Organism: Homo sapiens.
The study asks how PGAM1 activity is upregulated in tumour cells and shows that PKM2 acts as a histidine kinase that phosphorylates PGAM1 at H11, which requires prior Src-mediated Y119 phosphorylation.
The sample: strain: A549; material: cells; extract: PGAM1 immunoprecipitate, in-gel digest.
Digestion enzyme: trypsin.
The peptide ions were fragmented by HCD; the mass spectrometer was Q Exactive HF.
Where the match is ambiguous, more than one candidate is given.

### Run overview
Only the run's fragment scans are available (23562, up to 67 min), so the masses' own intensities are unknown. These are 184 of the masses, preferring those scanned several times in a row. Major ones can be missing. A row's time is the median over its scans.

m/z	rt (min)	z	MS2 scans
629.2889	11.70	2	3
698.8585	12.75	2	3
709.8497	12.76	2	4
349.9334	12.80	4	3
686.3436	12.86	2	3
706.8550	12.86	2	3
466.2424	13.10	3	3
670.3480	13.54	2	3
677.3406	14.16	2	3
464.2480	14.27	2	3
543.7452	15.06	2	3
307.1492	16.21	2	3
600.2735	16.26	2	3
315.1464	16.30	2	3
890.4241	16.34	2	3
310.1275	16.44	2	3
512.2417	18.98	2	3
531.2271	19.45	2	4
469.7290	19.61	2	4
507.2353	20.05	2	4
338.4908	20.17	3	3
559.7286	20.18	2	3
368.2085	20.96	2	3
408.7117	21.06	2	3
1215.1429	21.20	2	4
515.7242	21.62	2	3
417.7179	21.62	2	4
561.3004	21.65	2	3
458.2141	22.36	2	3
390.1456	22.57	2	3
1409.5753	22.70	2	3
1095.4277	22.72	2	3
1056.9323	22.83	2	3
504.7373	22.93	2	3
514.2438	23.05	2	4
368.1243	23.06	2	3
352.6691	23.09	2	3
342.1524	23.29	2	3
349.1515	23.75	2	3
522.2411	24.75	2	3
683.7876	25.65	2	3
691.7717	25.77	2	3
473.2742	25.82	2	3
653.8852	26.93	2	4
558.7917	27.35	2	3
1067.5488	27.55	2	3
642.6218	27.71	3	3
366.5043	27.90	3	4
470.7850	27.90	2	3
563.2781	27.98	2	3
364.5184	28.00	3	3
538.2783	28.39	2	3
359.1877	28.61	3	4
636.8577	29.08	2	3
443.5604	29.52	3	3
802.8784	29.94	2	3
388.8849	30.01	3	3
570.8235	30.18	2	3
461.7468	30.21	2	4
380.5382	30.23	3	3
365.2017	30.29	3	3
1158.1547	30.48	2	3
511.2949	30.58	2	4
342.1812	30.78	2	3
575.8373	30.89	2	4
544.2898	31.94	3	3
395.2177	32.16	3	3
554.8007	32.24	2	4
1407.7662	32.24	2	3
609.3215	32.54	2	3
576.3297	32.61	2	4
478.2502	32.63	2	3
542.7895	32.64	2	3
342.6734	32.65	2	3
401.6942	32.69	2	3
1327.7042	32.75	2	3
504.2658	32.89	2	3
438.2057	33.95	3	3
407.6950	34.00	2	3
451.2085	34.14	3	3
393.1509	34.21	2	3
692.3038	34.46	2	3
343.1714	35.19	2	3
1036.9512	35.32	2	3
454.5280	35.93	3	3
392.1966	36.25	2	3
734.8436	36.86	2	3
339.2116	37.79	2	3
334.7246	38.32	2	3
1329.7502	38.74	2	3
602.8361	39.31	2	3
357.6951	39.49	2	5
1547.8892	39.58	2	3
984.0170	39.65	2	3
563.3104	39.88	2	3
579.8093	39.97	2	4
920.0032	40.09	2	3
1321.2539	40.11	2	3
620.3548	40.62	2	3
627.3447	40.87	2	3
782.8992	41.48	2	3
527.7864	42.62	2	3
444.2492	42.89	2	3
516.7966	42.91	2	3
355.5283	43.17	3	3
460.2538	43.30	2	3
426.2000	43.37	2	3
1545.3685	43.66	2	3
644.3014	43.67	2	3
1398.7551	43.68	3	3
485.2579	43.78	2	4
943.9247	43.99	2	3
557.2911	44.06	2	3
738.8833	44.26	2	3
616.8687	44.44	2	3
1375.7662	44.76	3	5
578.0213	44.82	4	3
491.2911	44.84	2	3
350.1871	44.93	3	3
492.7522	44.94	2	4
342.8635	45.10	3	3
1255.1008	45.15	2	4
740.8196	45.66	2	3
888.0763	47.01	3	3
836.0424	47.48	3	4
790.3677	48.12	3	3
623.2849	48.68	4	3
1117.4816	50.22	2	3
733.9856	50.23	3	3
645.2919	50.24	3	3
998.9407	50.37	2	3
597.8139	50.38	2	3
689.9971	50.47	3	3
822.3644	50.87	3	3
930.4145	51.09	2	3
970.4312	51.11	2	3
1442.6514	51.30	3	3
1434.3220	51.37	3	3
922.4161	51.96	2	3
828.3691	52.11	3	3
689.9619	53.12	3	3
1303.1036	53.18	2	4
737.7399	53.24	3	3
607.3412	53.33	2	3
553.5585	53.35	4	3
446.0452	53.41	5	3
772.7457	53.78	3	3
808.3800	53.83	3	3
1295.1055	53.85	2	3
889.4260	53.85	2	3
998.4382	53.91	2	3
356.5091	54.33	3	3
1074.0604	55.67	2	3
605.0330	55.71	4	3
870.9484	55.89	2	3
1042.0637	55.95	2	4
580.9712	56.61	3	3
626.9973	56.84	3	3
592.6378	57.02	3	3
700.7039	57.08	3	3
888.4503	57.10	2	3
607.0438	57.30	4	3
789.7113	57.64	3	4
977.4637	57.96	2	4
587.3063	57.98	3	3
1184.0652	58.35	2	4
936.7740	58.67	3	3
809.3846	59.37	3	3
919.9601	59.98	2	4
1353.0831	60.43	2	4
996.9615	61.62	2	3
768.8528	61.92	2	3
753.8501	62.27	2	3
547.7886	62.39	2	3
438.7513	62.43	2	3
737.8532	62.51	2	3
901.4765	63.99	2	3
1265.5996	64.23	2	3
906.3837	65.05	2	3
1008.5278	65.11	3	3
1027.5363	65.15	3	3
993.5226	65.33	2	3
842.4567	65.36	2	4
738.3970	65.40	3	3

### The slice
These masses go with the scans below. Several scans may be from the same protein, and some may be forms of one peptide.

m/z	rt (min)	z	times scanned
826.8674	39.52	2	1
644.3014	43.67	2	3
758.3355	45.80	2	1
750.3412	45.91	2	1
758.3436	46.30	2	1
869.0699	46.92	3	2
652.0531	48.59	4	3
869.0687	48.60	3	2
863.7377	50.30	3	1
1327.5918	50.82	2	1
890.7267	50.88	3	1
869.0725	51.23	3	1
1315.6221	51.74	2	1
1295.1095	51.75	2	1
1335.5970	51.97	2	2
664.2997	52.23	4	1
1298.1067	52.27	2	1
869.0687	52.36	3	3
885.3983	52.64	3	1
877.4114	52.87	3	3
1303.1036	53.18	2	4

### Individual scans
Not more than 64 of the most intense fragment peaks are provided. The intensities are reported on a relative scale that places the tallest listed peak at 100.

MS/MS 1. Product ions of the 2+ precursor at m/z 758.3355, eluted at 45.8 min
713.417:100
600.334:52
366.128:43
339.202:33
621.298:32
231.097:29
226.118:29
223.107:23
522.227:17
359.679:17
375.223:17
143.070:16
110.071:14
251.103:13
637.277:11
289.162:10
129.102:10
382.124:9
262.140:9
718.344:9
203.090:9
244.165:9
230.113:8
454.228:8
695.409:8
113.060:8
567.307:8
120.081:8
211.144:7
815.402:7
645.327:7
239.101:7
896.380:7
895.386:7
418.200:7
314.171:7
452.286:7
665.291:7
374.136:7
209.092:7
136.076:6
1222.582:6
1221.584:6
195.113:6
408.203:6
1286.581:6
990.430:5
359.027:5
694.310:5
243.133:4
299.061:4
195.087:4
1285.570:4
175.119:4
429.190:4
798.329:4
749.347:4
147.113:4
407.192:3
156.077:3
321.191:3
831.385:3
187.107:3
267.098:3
Fragment annotation:
621.298,b(5)
231.097,y(2)
522.227,b(4)
359.679,b(6)^2
637.277,y(6)-CH4SO
718.344,b(6)
815.402,b(7)
895.386,y(8)
136.076,imm Y
1222.582,b(11)-CH4SO+i
1221.584,b(11)-CH4SO
408.203,b(7)^2
1285.570,b(11)
798.329,y(7)
831.385,y(8)-CH4SO
Possible peptides: {"RSYDVPPPPM(ox)EPD": 0.35}

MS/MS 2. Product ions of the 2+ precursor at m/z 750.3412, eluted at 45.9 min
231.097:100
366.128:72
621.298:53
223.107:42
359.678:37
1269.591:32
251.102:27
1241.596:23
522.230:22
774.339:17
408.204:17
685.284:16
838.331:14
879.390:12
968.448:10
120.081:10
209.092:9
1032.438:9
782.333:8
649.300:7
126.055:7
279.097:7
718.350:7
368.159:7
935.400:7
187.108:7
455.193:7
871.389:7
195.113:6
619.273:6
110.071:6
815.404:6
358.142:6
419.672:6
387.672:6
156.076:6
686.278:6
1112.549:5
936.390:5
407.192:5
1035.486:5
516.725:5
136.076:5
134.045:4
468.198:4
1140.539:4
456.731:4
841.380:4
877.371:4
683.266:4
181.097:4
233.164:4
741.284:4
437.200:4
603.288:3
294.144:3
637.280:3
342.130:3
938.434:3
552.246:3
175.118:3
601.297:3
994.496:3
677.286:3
Fragment annotation:
231.097,y(2)
366.128,int. SYD
621.298,b(5)
223.107,int. SY-CO
359.678,b(6)^2
1269.591,b(11)
251.102,int. SY
1241.596,a(11)
522.230,b(4)
408.204,b(7)^2
685.284,y(6)
879.390,y(8)
782.333,y(7)
649.300,int. PPPPME
279.097,int. YD
718.350,b(6)
455.193,int. PPME
195.113,int. PP
815.404,b(7)
358.142,int. PME
1112.549,a(10)
136.076,imm Y
134.045,y(1)
1140.539,b(10)
456.731,b(8)^2
603.288,b(5)-H2O
342.130,y(3)-H2O
552.246,int. PPPME
Possible peptides: {"RSYDVPPPPMEPD": 0.99}

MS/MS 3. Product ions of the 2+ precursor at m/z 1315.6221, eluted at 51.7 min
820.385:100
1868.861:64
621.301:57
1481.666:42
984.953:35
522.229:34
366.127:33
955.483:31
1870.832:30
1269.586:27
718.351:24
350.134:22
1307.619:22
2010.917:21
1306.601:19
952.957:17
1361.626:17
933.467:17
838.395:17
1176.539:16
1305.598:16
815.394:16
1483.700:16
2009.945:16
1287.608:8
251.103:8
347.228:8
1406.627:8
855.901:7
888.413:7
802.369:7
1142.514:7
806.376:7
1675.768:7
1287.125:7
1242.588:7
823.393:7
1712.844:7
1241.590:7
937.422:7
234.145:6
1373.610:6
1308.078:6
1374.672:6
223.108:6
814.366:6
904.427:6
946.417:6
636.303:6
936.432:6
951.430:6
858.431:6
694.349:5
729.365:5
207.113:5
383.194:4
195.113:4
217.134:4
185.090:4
Compared with scan 2, this peptide measures about 1130.56 Da heavier. The peaks in common include scan 2's b(4), b(5), b(6), b(7) and b(11). Moved by the same mass: that scan's y(8) to 2009.945 (y(17) here).
Fragment annotation:
621.301,b(5)
1481.666,b(13)
522.229,b(4)
366.127,int. SYD
955.483,y(8)
1269.586,b(11)
718.351,b(6)
1306.601,precursor-H2O^2
1361.626,y(11)
838.395,b(14)^2
815.394,b(7)
2009.945,y(17)
347.228,y(3)
802.369,y(13)-H2O^2
1142.514,b(19)^2
1675.768,b(14)
1242.588,b(21)^2
1241.590,a(11)
234.145,y(2)
951.430,b(16)-H2O^2
858.431,y(7)
694.349,y(6)-NH3
Possible peptides: {"RSYDVPPPPMEPDH(cam)PFYSNISK": 0.75}

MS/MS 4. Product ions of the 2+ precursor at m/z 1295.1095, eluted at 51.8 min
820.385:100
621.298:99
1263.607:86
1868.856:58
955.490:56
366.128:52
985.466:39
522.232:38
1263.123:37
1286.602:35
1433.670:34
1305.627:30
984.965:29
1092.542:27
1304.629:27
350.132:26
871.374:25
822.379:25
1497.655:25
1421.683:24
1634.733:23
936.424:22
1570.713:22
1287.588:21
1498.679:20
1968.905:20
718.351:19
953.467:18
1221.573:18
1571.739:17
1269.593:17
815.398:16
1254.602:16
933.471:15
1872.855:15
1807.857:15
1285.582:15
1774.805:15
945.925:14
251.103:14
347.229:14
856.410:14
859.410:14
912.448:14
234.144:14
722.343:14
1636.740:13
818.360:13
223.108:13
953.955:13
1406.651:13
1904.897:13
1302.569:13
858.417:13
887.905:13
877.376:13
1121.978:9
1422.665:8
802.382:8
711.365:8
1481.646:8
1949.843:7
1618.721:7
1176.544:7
Against scan 2, the neutral mass is about 1089.54 Da heavier. The peaks in common include that scan's b(4), b(5), b(6) and b(7). Moved by the same mass: that scan's y(6) to 1774.805 (y(15) here), y(8) to 1968.905 (y(17) here).
Fragment annotation:
621.298,b(5)
955.490,y(8)
366.128,int. SYD
985.466,y(17)^2+i
522.232,b(4)
1286.602,precursor-NH3^2
1433.670,y(12)
1305.627,y(11)+i
984.965,y(17)^2
1092.542,y(9)
1304.629,y(11)
1497.655,b(13)
1634.733,b(14)
936.424,y(16)^2
1287.588,y(11)-NH3
1968.905,y(17)
718.351,b(6)
815.398,b(7)
1807.857,y(16)-CH4SO
1285.582,b(11)
1774.805,y(15)
347.229,y(3)
912.448,b(8)
234.144,y(2)
887.905,y(15)^2
1121.978,b(19)^2
711.365,y(6)
Possible peptides: {"RSYDVPPPPM(ox)EPDHPFYSNISK": 0.98}

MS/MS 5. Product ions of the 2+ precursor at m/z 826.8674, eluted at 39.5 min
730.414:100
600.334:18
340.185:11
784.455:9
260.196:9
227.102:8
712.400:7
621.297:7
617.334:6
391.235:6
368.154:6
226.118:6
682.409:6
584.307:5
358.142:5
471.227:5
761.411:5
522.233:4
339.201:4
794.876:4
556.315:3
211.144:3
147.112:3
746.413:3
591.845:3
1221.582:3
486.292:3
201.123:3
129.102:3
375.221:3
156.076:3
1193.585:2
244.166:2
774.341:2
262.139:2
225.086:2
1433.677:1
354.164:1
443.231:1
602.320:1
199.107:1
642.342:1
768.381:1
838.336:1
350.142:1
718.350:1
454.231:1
Compared with scan 4, this peptide measures about 936.48 Da lighter. Shared peaks include that scan's b(4), b(5) and b(6). Shifted by that mass: that scan's y(11) to 368.154 (y(3) here), y(15) to 838.336 (y(7) here).
Fragment annotation:
621.297,b(5)
368.154,y(3)
522.233,b(4)
794.876,precursor-CH4SO^2
1221.582,b(11)-CH4SO
156.076,y(1)
774.341,y(7)-CH4SO
838.336,y(7)
350.142,y(3)-H2O
718.350,b(6)
Possible peptides: {"RSYDVPPPPM(ox)EPDH": 0.75}

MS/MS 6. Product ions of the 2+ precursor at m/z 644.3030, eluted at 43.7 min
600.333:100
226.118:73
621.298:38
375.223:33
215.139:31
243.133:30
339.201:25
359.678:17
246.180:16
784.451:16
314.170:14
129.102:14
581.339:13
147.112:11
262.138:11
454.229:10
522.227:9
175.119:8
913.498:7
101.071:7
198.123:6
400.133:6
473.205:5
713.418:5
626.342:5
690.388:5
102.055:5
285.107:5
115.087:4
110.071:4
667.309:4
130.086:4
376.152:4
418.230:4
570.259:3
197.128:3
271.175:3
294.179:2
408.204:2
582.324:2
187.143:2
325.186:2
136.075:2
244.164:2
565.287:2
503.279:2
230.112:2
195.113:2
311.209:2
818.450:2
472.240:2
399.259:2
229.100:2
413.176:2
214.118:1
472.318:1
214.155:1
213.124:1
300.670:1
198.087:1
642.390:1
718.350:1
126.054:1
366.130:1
Compared with scan 2, the neutral mass is about 212.08 Da lighter. Recurring here: that scan's b(4), b(5), b(6), b(6)^2 and b(7)^2. Shifted by that mass: scan 2's y(6) to 473.205 (y(4) here), y(7) to 570.259 (y(5) here), y(8) to 667.309 (y(6) here).
Fragment annotation:
621.298,b(5)
359.678,b(6)^2
522.227,b(4)
473.205,y(4)
102.055,imm E
667.309,y(6)
376.152,y(3)
570.259,y(5)
408.204,b(7)^2
136.075,imm Y
718.350,b(6)
Possible peptides: {"RSYDVPPPPME": 0.75}

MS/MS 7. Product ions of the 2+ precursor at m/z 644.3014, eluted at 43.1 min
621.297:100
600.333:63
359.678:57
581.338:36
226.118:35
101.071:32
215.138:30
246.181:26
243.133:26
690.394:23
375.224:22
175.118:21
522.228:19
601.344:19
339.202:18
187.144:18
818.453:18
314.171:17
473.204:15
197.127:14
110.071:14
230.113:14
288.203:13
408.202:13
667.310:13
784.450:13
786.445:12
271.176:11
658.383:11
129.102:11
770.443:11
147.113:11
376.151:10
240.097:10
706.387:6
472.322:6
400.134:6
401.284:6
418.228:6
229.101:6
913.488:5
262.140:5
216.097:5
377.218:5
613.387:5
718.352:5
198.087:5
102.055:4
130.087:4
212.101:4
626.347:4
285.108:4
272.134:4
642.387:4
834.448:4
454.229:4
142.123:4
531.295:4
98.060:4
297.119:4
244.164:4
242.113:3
Compared with scan 2, this peptide measures about 212.08 Da lighter. The peaks in common include scan 2's b(4), b(5), b(6), b(6)^2 and b(7)^2. Shifted by that mass: scan 2's y(6) to 473.204 (y(4) here), y(8) to 667.310 (y(6) here).
Fragment annotation:
621.297,b(5)
359.678,b(6)^2
522.228,b(4)
473.204,y(4)
408.202,b(7)^2
667.310,y(6)
376.151,y(3)
718.352,b(6)
102.055,imm E
Possible peptides: {"RSYDVPPPPME": 0.98}

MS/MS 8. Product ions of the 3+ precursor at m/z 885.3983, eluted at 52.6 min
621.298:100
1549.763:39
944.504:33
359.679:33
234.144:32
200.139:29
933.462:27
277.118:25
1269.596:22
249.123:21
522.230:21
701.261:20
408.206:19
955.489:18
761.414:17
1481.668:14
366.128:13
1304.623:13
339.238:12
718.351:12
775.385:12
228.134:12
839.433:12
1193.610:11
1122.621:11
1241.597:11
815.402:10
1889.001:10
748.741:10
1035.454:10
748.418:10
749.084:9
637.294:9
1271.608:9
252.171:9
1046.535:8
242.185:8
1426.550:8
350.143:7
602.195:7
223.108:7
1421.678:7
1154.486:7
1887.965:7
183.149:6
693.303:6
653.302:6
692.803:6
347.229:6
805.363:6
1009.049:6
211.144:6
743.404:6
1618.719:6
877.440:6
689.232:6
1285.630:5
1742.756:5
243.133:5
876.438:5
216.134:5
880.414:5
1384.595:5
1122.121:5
Fragment annotation:
621.298,b(5)
359.679,b(6)^2
234.144,y(2)
1269.596,b(11)
522.230,b(4)
408.206,b(7)^2
1481.668,b(13)
366.128,int. SYD
718.351,b(6)
1241.597,a(11)
815.402,b(7)
1035.454,y(8)
350.143,int. PDH
693.303,y(11)^2+i
692.803,y(11)^2
347.229,y(3)
1618.719,b(14)
689.232,int. PFY(ph)SN
216.134,y(2)-H2O
1384.595,y(11)
Possible peptides: {"RSYDVPPPPMEPDHPFY(ph)SNISK at M+1": 0.85}

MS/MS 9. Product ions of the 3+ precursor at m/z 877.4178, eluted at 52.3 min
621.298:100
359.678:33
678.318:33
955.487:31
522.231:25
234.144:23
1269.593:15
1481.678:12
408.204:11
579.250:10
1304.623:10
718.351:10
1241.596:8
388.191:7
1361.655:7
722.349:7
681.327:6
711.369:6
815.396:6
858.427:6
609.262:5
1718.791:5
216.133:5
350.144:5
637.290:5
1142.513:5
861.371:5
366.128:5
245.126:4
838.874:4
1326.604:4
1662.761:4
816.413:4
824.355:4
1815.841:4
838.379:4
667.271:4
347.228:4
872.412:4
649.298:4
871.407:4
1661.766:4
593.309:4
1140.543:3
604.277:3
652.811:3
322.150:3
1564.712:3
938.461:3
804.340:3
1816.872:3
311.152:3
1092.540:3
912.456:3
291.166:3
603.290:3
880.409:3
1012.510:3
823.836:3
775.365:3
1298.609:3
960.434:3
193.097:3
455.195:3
Compared with scan 4, the neutral mass is about 41.03 Da heavier. The peaks in common include scan 4's b(5), b(6), b(7), b(8), y(2), y(3), y(6) and y(8). Shifted by that mass, divided by the ion's charge: scan 4's b(19)^2 to 1142.513, y(15) to 1815.841.
Fragment annotation:
621.298,b(5)
359.678,b(6)^2
955.487,y(8)
522.231,b(4)
234.144,y(2)
1269.593,b(11)
1481.678,b(13)
408.204,b(7)^2
718.351,b(6)
1241.596,a(11)
1361.655,y(11)
722.349,int. PFYSNI
681.327,y(11)^2
711.369,y(6)
815.396,b(7)
858.427,y(7)
609.262,int. PFYSN
1718.791,y(14)
216.133,y(2)-H2O
1142.513,b(19)^2
366.128,int. SYD
245.126,int. PF
838.874,b(14)^2+i
1815.841,y(15)
838.379,b(14)^2
667.271,int. PPMEPD
347.228,y(3)
649.298,int. PPPPME
871.407,precursor-H2O^3
1140.543,b(10)
604.277,b(5)-NH3
938.461,y(8)-NH3
311.152,b(5)^2
912.456,b(8)
603.290,b(5)-H2O
960.434,b(16)^2
455.195,int. PPME
Possible peptides: {"RSYDVPPPPMEPDH(cam)PFYSNISK": 0.60, "RSYDVPPPPMEPD(cam)HPFYSNISK": 0.10}

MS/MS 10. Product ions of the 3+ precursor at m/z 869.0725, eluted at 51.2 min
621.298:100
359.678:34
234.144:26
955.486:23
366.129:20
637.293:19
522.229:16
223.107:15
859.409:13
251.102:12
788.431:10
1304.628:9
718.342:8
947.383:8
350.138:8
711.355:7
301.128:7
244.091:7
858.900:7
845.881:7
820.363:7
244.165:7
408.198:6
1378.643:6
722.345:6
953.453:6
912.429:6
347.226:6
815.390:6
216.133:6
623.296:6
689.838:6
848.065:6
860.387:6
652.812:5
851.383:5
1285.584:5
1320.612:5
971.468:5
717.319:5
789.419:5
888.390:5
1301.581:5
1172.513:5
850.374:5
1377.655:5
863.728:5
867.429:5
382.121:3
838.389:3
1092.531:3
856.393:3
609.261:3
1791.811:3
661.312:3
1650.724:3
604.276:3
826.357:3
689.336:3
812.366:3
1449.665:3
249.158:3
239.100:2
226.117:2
Fragment annotation:
621.298,b(5)
359.678,b(6)^2
234.144,y(2)
955.486,y(8)
366.129,int. SYD
522.229,b(4)
223.107,int. SY-CO
251.102,int. SY
1304.628,y(11)
718.342,b(6)
711.355,y(6)
408.198,b(7)^2
722.345,int. PFYSNI
347.226,y(3)
815.390,b(7)
216.133,y(2)-H2O
652.812,y(11)^2
1301.581,b(11)
1172.513,y(20)-H2O^2
1092.531,y(9)
609.261,int. PFYSN
1650.724,b(14)
604.276,b(5)-NH3
1449.665,b(13)-CH4SO
Possible peptides: {"RSYDVPPP(ox)PM(ox)EPDHPFYSNISK": 0.25, "RSYDVPPPP(ox)M(ox)EPDHPFYSNISK": 0.25, "RSYDVPPPPM(ox)EP(ox)DHPFYSNISK": 0.15, "RSYDVPPPPM(ox)EPDH(ox)PFYSNISK": 0.05}

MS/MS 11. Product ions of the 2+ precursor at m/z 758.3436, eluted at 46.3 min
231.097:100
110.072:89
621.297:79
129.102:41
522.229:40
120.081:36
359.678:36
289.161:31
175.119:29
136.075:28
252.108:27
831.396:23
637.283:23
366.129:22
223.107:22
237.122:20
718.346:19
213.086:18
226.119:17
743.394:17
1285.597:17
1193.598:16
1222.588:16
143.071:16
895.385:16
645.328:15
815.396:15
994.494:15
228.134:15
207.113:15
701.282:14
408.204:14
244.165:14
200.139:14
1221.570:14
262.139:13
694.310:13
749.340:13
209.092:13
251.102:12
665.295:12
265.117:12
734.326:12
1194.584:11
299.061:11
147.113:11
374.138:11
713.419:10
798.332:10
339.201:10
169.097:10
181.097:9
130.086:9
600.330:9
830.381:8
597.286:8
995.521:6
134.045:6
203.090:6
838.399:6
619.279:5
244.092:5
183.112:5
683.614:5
Against scan 2, the neutral mass is about 16.00 Da heavier. The peaks in common include that scan's b(4), b(5), b(6), b(6)^2, b(7), b(7)^2, y(1) and y(2). Shifted by that mass: that scan's b(11) to 1285.597, y(6) to 701.282, y(7) to 798.332, y(8) to 895.385.
Fragment annotation:
231.097,y(2)
621.297,b(5)
522.229,b(4)
359.678,b(6)^2
136.075,imm Y
637.283,y(6)-CH4SO
366.129,int. SYD
718.346,b(6)
213.086,y(2)-H2O
1285.597,b(11)
895.385,y(8)
815.396,b(7)
701.282,y(6)
408.204,b(7)^2
749.340,precursor-H2O^2
665.295,int. PPPPM(ox)E
374.138,int. PM(ox)E
798.332,y(7)
134.045,y(1)
Possible peptides: {"RSYDVPPPPM(ox)EPD": 0.95}

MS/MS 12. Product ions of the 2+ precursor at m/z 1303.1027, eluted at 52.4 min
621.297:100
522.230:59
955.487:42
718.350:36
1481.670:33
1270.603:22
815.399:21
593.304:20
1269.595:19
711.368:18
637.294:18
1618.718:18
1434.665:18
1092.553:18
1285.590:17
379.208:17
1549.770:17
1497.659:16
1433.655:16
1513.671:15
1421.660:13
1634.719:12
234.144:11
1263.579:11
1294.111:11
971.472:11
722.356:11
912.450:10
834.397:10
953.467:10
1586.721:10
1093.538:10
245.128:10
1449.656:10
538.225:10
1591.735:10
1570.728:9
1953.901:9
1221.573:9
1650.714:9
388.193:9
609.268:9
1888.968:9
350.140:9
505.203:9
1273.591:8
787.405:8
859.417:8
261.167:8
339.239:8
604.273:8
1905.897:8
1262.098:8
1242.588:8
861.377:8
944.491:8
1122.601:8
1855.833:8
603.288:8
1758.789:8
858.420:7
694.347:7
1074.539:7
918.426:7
Compared with scan 4, this peptide measures about 15.99 Da heavier. Recurring here: that scan's b(6), b(7), b(8), b(11), y(2), y(6), y(8) and y(9). Shifted by that mass: scan 4's b(13) to 1513.671, b(14) to 1650.714, y(12) to 1449.656.
Fragment annotation:
621.297,b(5)
522.230,b(4)
955.487,y(8)
718.350,b(6)
815.399,b(7)
593.304,a(5)
711.368,y(6)
1092.553,y(9)
1285.590,b(11)
379.208,a(3)
1513.671,b(13)
234.144,y(2)
1294.111,precursor-H2O^2
912.450,b(8)
1586.721,b(14)-CH4SO
245.128,int. PF
1449.656,y(12)
1650.714,b(14)
609.268,int. PFYSN
505.203,b(4)-NH3
787.405,a(7)
604.273,b(5)-NH3
603.288,b(5)-H2O
858.420,y(7)
694.347,y(6)-NH3
1074.539,y(9)-H2O
Possible peptides: {"RSYDVPPPPM(ox)EP(ox)DHPFYSNISK": 0.65, "RSYDVPPPPM(ox)EPDH(ox)PFYSNISK": 0.05}

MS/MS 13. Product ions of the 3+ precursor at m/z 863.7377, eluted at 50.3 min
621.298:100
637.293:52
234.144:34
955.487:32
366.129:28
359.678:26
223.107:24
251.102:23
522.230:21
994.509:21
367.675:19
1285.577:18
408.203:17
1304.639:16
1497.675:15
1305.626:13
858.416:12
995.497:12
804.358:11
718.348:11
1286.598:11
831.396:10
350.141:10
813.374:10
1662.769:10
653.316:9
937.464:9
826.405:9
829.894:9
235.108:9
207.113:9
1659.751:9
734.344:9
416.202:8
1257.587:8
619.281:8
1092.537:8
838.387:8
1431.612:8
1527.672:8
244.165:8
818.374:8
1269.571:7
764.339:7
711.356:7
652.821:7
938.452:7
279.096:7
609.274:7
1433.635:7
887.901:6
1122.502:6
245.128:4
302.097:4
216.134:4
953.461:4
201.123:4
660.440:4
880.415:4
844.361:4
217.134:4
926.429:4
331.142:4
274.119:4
The same neutral mass as scan 4, at another charge. Recurring here: scan 4's b(11), b(13), y(2), y(6), y(8), y(9), y(11) and y(15)^2.
Fragment annotation:
621.298,b(5)
234.144,y(2)
955.487,y(8)
366.129,int. SYD
359.678,b(6)^2
223.107,int. SY-CO
251.102,int. SY
522.230,b(4)
1285.577,b(11)
408.203,b(7)^2
1304.639,y(11)
1497.675,b(13)
718.348,b(6)
1286.598,y(11)-H2O
937.464,y(8)-H2O
1659.751,y(14)-H2O
1257.587,a(11)
1092.537,y(9)
711.356,y(6)
652.821,y(11)^2
938.452,y(8)-NH3
279.096,int. YD
887.901,y(15)^2
245.128,int. PF
216.134,y(2)-H2O
201.123,int. IS
217.134,int. PF-CO
Possible peptides: {"RSYDVPPPPM(ox)EPDHPFYSNISK": 0.85}

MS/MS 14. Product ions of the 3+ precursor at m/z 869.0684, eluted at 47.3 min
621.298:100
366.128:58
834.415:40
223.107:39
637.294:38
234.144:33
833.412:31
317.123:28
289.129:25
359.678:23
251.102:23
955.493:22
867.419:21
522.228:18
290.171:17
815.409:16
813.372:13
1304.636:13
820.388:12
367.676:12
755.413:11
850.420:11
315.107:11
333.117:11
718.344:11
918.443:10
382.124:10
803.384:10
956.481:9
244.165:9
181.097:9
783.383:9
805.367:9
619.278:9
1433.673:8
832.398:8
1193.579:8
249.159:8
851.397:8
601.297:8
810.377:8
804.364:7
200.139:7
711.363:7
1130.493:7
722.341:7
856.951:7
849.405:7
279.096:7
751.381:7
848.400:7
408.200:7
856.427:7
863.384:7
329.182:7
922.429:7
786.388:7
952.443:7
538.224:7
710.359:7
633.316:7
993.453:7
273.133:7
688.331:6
Fragment annotation:
621.298,b(5)
366.128,int. SYD
234.144,y(2)
359.678,b(6)^2
955.493,y(8)
522.228,b(4)
815.409,b(7)
1304.636,y(11)
718.344,b(6)
1433.673,y(12)
711.363,y(6)
408.200,b(7)^2
863.384,precursor-NH3^3
Possible peptides: {"RSYDVPPPPM(diox)EPDHPFYSNISK": 0.40}

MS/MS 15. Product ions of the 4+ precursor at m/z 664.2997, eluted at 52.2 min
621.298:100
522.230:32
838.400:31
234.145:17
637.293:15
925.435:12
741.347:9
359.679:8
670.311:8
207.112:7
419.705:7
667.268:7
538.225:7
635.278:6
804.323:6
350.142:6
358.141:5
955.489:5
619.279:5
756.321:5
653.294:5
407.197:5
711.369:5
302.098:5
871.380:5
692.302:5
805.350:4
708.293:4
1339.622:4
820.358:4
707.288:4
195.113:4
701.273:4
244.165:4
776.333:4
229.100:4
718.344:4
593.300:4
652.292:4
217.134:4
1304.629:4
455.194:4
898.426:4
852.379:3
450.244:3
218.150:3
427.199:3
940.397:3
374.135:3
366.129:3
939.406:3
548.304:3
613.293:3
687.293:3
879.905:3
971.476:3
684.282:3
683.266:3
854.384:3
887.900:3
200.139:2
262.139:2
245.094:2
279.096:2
Fragment annotation:
621.298,b(5)
522.230,b(4)
234.145,y(2)
741.347,b(13)^2
359.679,b(6)^2
358.141,int. PME
195.113,int. PP
229.100,int. PM
718.344,b(6)
593.300,a(5)
455.194,int. PPME
366.129,int. SYD
548.304,y(5)
684.282,y(11)-NH3^2
279.096,int. YD
Possible peptides: {"RSYDVPPPPMEPDHPFY(ph)SNISK at M+1": 0.85}

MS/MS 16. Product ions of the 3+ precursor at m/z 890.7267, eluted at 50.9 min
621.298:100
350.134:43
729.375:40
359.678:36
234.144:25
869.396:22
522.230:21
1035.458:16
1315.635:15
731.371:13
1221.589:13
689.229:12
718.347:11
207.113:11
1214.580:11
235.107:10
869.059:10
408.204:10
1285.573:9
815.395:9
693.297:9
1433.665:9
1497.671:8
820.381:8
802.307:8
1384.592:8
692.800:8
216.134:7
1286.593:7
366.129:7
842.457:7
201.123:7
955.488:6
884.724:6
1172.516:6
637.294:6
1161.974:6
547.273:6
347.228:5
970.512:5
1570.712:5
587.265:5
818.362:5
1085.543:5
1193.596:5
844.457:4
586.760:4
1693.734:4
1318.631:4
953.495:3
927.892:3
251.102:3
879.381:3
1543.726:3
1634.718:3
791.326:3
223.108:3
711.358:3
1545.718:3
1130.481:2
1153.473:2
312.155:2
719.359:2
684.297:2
Fragment annotation:
621.298,b(5)
359.678,b(6)^2
234.144,y(2)
869.396,precursor-CH4SO^3+i
522.230,b(4)
1035.458,y(8)
1221.589,b(11)-CH4SO
689.229,int. PFY(ph)SN
718.347,b(6)
869.059,precursor-CH4SO^3
408.204,b(7)^2
1285.573,b(11)
815.395,b(7)
693.297,y(11)^2+i
1433.665,b(13)-CH4SO
1497.671,b(13)
1384.592,y(11)
692.800,y(11)^2
216.134,y(2)-H2O
366.129,int. SYD
201.123,int. IS
884.724,precursor-NH3^3
1172.516,y(9)
1161.974,b(19)^2
347.228,y(3)
587.265,y(9)^2+i
586.760,y(9)^2
1318.631,b(12)-CH4SO
927.892,y(15)^2
251.102,int. SY
1634.718,b(14)
791.326,y(6)
223.108,int. SY-CO
1153.473,b(19)-NH3^2
312.155,int. DVP
684.297,y(11)-NH3^2
Possible peptides: {"RSYDVPPPPM(ox)EPDHPFY(ph)SNISK at M+1": 0.90}

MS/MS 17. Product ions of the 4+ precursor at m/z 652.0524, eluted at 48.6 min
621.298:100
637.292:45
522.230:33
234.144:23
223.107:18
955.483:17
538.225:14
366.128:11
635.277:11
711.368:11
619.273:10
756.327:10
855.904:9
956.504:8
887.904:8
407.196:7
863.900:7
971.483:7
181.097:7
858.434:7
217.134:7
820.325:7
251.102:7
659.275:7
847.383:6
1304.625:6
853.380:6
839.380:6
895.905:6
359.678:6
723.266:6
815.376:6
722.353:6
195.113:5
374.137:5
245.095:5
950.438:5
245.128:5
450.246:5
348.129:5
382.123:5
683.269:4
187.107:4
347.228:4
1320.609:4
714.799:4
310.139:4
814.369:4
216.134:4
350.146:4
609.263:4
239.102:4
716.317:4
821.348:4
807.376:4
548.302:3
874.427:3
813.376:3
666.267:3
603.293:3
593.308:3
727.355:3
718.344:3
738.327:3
Compared with scan 4, the neutral mass is about 15.98 Da heavier. The peaks in common include that scan's b(4), b(5), b(6), y(2), y(3), y(6), y(8) and y(11). Moved by the same mass, divided by the ion's charge: scan 4's y(15)^2 to 895.905.
Fragment annotation:
621.298,b(5)
522.230,b(4)
234.144,y(2)
223.107,int. SY-CO
955.483,y(8)
366.128,int. SYD
711.368,y(6)
858.434,y(7)
217.134,int. PF-CO
251.102,int. SY
847.383,y(14)^2
1304.625,y(11)
895.905,y(15)^2
359.678,b(6)^2
722.353,int. PFYSNI
195.113,int. PP
245.128,int. PF
347.228,y(3)
216.134,y(2)-H2O
350.146,int. PDH
609.263,int. PFYSN
548.302,y(5)
603.293,b(5)-H2O
718.344,b(6)
Possible peptides: {"RSYDVPPPPM(diox)EPDHPFYSNISK": 0.85}

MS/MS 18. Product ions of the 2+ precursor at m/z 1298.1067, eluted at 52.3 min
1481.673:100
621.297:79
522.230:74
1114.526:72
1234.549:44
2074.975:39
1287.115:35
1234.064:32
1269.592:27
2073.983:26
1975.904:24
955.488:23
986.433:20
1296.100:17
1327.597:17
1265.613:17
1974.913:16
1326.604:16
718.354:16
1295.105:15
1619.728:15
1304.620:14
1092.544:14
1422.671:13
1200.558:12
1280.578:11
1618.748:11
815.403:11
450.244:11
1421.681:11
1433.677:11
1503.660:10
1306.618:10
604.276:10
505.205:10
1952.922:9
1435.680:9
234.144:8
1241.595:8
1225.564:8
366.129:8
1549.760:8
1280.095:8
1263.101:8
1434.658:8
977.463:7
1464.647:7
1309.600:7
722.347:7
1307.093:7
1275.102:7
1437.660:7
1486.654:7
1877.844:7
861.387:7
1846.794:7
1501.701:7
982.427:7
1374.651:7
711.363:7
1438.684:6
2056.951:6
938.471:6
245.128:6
Fragment annotation:
621.297,b(5)
522.230,b(4)
2074.975,y(18)+i
1269.592,b(11)
2073.983,y(18)
1975.904,y(17)+i
955.488,y(8)
1327.597,y(11)+i
1974.913,y(17)
1326.604,y(11)
718.354,b(6)
1092.544,y(9)
815.403,b(7)
1503.660,b(13)
604.276,b(5)-NH3
505.205,b(4)-NH3
234.144,y(2)
1241.595,a(11)
366.129,int. SYD
722.347,int. PFYSNI
1877.844,y(16)
711.363,y(6)
2056.951,y(18)-NH3
938.471,y(8)-NH3
Possible peptides: {"RSYDVPPPPMEPDHPFYSNISK with a sodium ion in place of a proton (+21.982 Da); the site is not settled": 0.40}

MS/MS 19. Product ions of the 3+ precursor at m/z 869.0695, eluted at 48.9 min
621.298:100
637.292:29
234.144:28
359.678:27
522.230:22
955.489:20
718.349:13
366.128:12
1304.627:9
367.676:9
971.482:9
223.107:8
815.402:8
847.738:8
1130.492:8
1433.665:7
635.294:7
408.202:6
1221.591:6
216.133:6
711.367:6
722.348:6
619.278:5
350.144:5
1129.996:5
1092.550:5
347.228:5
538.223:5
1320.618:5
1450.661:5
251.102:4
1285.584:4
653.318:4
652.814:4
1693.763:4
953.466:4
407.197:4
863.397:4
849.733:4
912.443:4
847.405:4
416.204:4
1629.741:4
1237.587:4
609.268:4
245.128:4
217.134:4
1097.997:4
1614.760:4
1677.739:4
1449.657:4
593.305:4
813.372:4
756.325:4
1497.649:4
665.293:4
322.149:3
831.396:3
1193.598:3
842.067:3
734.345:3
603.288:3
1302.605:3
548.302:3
Fragment annotation:
621.298,b(5)
234.144,y(2)
359.678,b(6)^2
522.230,b(4)
955.489,y(8)
718.349,b(6)
366.128,int. SYD
223.107,int. SY-CO
815.402,b(7)
847.738,precursor-CH4SO^3
1130.492,b(19)^2+i
408.202,b(7)^2
1221.591,b(11)-CH4SO
216.133,y(2)-H2O
711.367,y(6)
722.348,int. PFYSNI
350.144,int. DHP
1129.996,b(19)^2
1092.550,y(9)
347.228,y(3)
1320.618,y(11)
1450.661,y(12)+i
251.102,int. SY
1285.584,b(11)
1693.763,y(14)
407.197,b(3)
863.397,precursor-NH3^3
912.443,b(8)
1629.741,y(14)-CH4SO
609.268,int. PFYSN
245.128,int. PF
217.134,int. PF-CO
1449.657,y(12)
593.305,a(5)
665.293,int. PPPPM(ox)E
603.288,b(5)-H2O
1302.605,y(11)-H2O
548.302,y(5)
Possible peptides: {"RSYDVPPPPM(ox)EP(ox)DHPFYSNISK": 0.35, "RSYDVPPPPM(ox)EPDH(ox)PFYSNISK": 0.10, "RSYDVPPPP(ox)M(ox)EPDHPFYSNISK": 0.10, "RSYDVPPPPM(ox)EPDHP(ox)FYSNISK": 0.05}

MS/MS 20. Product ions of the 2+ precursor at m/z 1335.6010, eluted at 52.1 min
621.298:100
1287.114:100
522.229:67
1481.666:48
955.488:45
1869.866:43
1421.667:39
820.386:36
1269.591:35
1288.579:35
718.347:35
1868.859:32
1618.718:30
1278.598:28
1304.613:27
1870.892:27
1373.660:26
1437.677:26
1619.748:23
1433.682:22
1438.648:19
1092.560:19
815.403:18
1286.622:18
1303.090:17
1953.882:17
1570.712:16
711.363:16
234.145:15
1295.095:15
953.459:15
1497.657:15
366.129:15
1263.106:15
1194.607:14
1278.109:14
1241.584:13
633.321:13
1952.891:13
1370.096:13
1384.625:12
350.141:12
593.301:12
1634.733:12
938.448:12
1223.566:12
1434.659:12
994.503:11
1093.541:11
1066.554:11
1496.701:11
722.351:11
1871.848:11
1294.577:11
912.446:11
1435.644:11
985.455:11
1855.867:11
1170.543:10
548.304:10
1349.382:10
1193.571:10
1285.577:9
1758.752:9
Fragment annotation:
621.298,b(5)
522.229,b(4)
1481.666,b(13)
1269.591,b(11)
718.347,b(6)
815.403,b(7)
234.145,y(2)
366.129,int. SYD
593.301,a(5)
1634.733,b(14)
912.446,b(8)
548.304,y(5)
Possible peptides: {"RSYDVPPPPMEPDH(ox)PFY(ph)SNISK at M+1": 0.50, "RSYDVPPPPMEPDHP(ox)FY(ph)SNISK at M+1": 0.20, "RSYDVPPPPM(ox)EPDHPFY(ph)SNISK at M+1": 0.10}

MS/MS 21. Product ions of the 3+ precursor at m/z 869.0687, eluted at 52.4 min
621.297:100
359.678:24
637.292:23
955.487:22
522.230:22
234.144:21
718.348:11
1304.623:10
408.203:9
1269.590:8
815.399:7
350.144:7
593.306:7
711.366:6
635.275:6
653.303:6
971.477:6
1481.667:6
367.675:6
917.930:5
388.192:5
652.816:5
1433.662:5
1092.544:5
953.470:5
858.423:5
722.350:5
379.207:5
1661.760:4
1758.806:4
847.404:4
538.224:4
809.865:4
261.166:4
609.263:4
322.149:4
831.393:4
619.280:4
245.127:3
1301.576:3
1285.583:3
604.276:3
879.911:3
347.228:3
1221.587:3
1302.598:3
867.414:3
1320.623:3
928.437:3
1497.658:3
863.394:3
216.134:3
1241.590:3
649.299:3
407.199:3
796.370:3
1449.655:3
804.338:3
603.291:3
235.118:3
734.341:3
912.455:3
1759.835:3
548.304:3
Fragment annotation: none
Possible peptides: unknown

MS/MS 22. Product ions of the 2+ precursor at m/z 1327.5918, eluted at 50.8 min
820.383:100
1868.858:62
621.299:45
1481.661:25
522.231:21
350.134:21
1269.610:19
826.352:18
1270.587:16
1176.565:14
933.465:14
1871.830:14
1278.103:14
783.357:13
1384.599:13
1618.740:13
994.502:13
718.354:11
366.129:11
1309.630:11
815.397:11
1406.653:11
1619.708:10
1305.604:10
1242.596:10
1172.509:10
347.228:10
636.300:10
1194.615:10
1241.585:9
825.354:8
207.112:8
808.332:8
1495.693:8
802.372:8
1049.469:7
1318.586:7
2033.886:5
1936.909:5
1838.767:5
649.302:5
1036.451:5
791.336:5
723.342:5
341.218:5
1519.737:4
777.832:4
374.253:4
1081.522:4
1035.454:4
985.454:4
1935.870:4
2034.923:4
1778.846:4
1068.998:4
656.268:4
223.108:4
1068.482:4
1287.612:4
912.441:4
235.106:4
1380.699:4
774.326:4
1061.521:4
Fragment annotation:
621.299,b(5)
1481.661,b(13)
522.231,b(4)
1269.610,b(11)
1278.103,precursor-H3PO4^2
1384.599,y(11)
1618.740,b(14)
718.354,b(6)
366.129,int. SYD
815.397,b(7)
1172.509,y(9)
347.228,y(3)
1318.586,precursor-NH3^2
1838.767,y(15)
649.302,int. PPPPME
1036.451,y(8)+i
791.336,y(6)
1035.454,y(8)
1935.870,y(16)
912.441,b(8)
Possible peptides: {"RSYDVPPPPMEPDHPFY(ph)SNISK at M+1": 0.90}

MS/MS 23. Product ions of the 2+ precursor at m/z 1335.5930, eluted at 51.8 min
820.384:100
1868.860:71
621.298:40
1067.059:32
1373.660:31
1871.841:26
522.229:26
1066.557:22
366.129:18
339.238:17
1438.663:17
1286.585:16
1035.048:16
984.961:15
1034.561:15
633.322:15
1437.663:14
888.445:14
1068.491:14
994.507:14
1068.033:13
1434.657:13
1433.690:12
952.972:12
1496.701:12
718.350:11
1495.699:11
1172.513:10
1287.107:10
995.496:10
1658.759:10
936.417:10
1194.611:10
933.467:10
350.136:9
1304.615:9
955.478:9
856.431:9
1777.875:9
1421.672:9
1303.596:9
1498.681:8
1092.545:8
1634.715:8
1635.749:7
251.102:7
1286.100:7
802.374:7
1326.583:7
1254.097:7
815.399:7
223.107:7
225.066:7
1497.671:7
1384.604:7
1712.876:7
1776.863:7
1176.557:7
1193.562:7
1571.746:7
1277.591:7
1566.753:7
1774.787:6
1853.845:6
Fragment annotation:
621.298,b(5)
522.229,b(4)
718.350,b(6)
1172.513,y(9)
1498.681,b(13)+i
1092.545,b(10)-CH4SO
1634.715,b(14)
1286.100,precursor-H3PO4^2
1326.583,precursor-NH3^2
815.399,b(7)
1497.671,b(13)
1384.604,y(11)
1853.845,y(16)-H3PO4
Possible peptides: {"RSYDVPPPPM(ox)EPDHPFYSNIS(ph)K at M+1": 0.35, "RSYDVPPPPM(ox)EPDHPFYS(ph)NISK at M+1": 0.20}

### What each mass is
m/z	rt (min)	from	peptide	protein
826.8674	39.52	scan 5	RSYDVPPPPM(ox)EPDH (uncertain)	PGAM1 (or a close relative), if the peptide is right
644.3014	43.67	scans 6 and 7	RSYDVPPPPME	PGAM1 (or a close relative)
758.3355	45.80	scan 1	RSYDVPPPPM(ox)EPD (only a guess)	PGAM1 (or a close relative), if the peptide is right
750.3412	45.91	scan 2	RSYDVPPPPMEPD	PGAM1 (or a close relative)
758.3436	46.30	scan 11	RSYDVPPPPM(ox)EPD	PGAM1 (or a close relative)
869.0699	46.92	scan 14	RSYDVPPPPM(diox)EPDHPFYSNISK (only a guess)	PGAM1 (or a close relative), if the peptide is right
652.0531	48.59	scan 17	RSYDVPPPPM(diox)EPDHPFYSNISK	PGAM1 (or a close relative)
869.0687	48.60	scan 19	RSYDVPPPPM(ox)EP(ox)DHPFYSNISK (only a guess)	PGAM1 (or a close relative), if the peptide is right
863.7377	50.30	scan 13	RSYDVPPPPM(ox)EPDHPFYSNISK	PGAM1 (or a close relative)
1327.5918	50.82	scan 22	RSYDVPPPPMEPDHPFY(ph)SNISK at M+1	PGAM1 (or a close relative)
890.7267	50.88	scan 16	RSYDVPPPPM(ox)EPDHPFY(ph)SNISK at M+1	PGAM1 (or a close relative)
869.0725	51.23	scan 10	RSYDVPPP(ox)PM(ox)EPDHPFYSNISK (only a guess)	PGAM1 (or a close relative), if the peptide is right
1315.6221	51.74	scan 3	RSYDVPPPPMEPDH(cam)PFYSNISK (uncertain)	PGAM1 (or a close relative), if the peptide is right
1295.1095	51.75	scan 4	RSYDVPPPPM(ox)EPDHPFYSNISK	PGAM1 (or a close relative)
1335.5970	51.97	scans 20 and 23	RSYDVPPPPMEPDH(ox)PFY(ph)SNISK at M+1 (uncertain)	PGAM1 (or a close relative), if the peptide is right
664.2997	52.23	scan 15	RSYDVPPPPMEPDHPFY(ph)SNISK at M+1	PGAM1 (or a close relative)
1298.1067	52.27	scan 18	RSYDVPPPPMEPDHPFYSNISK plus a sodium ion in place of a proton (+21.982 Da), site not determined (only a guess)	PGAM1 (or a close relative), if the peptide is right
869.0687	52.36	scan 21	unknown	-
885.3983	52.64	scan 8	RSYDVPPPPMEPDHPFY(ph)SNISK at M+1	PGAM1 (or a close relative)
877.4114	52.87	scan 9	RSYDVPPPPMEPDH(cam)PFYSNISK (uncertain)	PGAM1 (or a close relative), if the peptide is right
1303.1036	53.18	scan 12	RSYDVPPPPM(ox)EP(ox)DHPFYSNISK (uncertain)	PGAM1 (or a close relative), if the peptide is right

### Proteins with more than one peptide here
- Scans 2, 4, 7, 8, 11, 13, 15, 16, 17 and 22: 3 peptides of Phosphoglycerate mutase 1 (PGAM1, P18669). These scans cover residues 117-138 of its 254 residues. Each could also come from a close relative. Scans 1, 3, 5, 6, 9, 10, 12, 14, 18, 19, 20 and 23 may belong here too.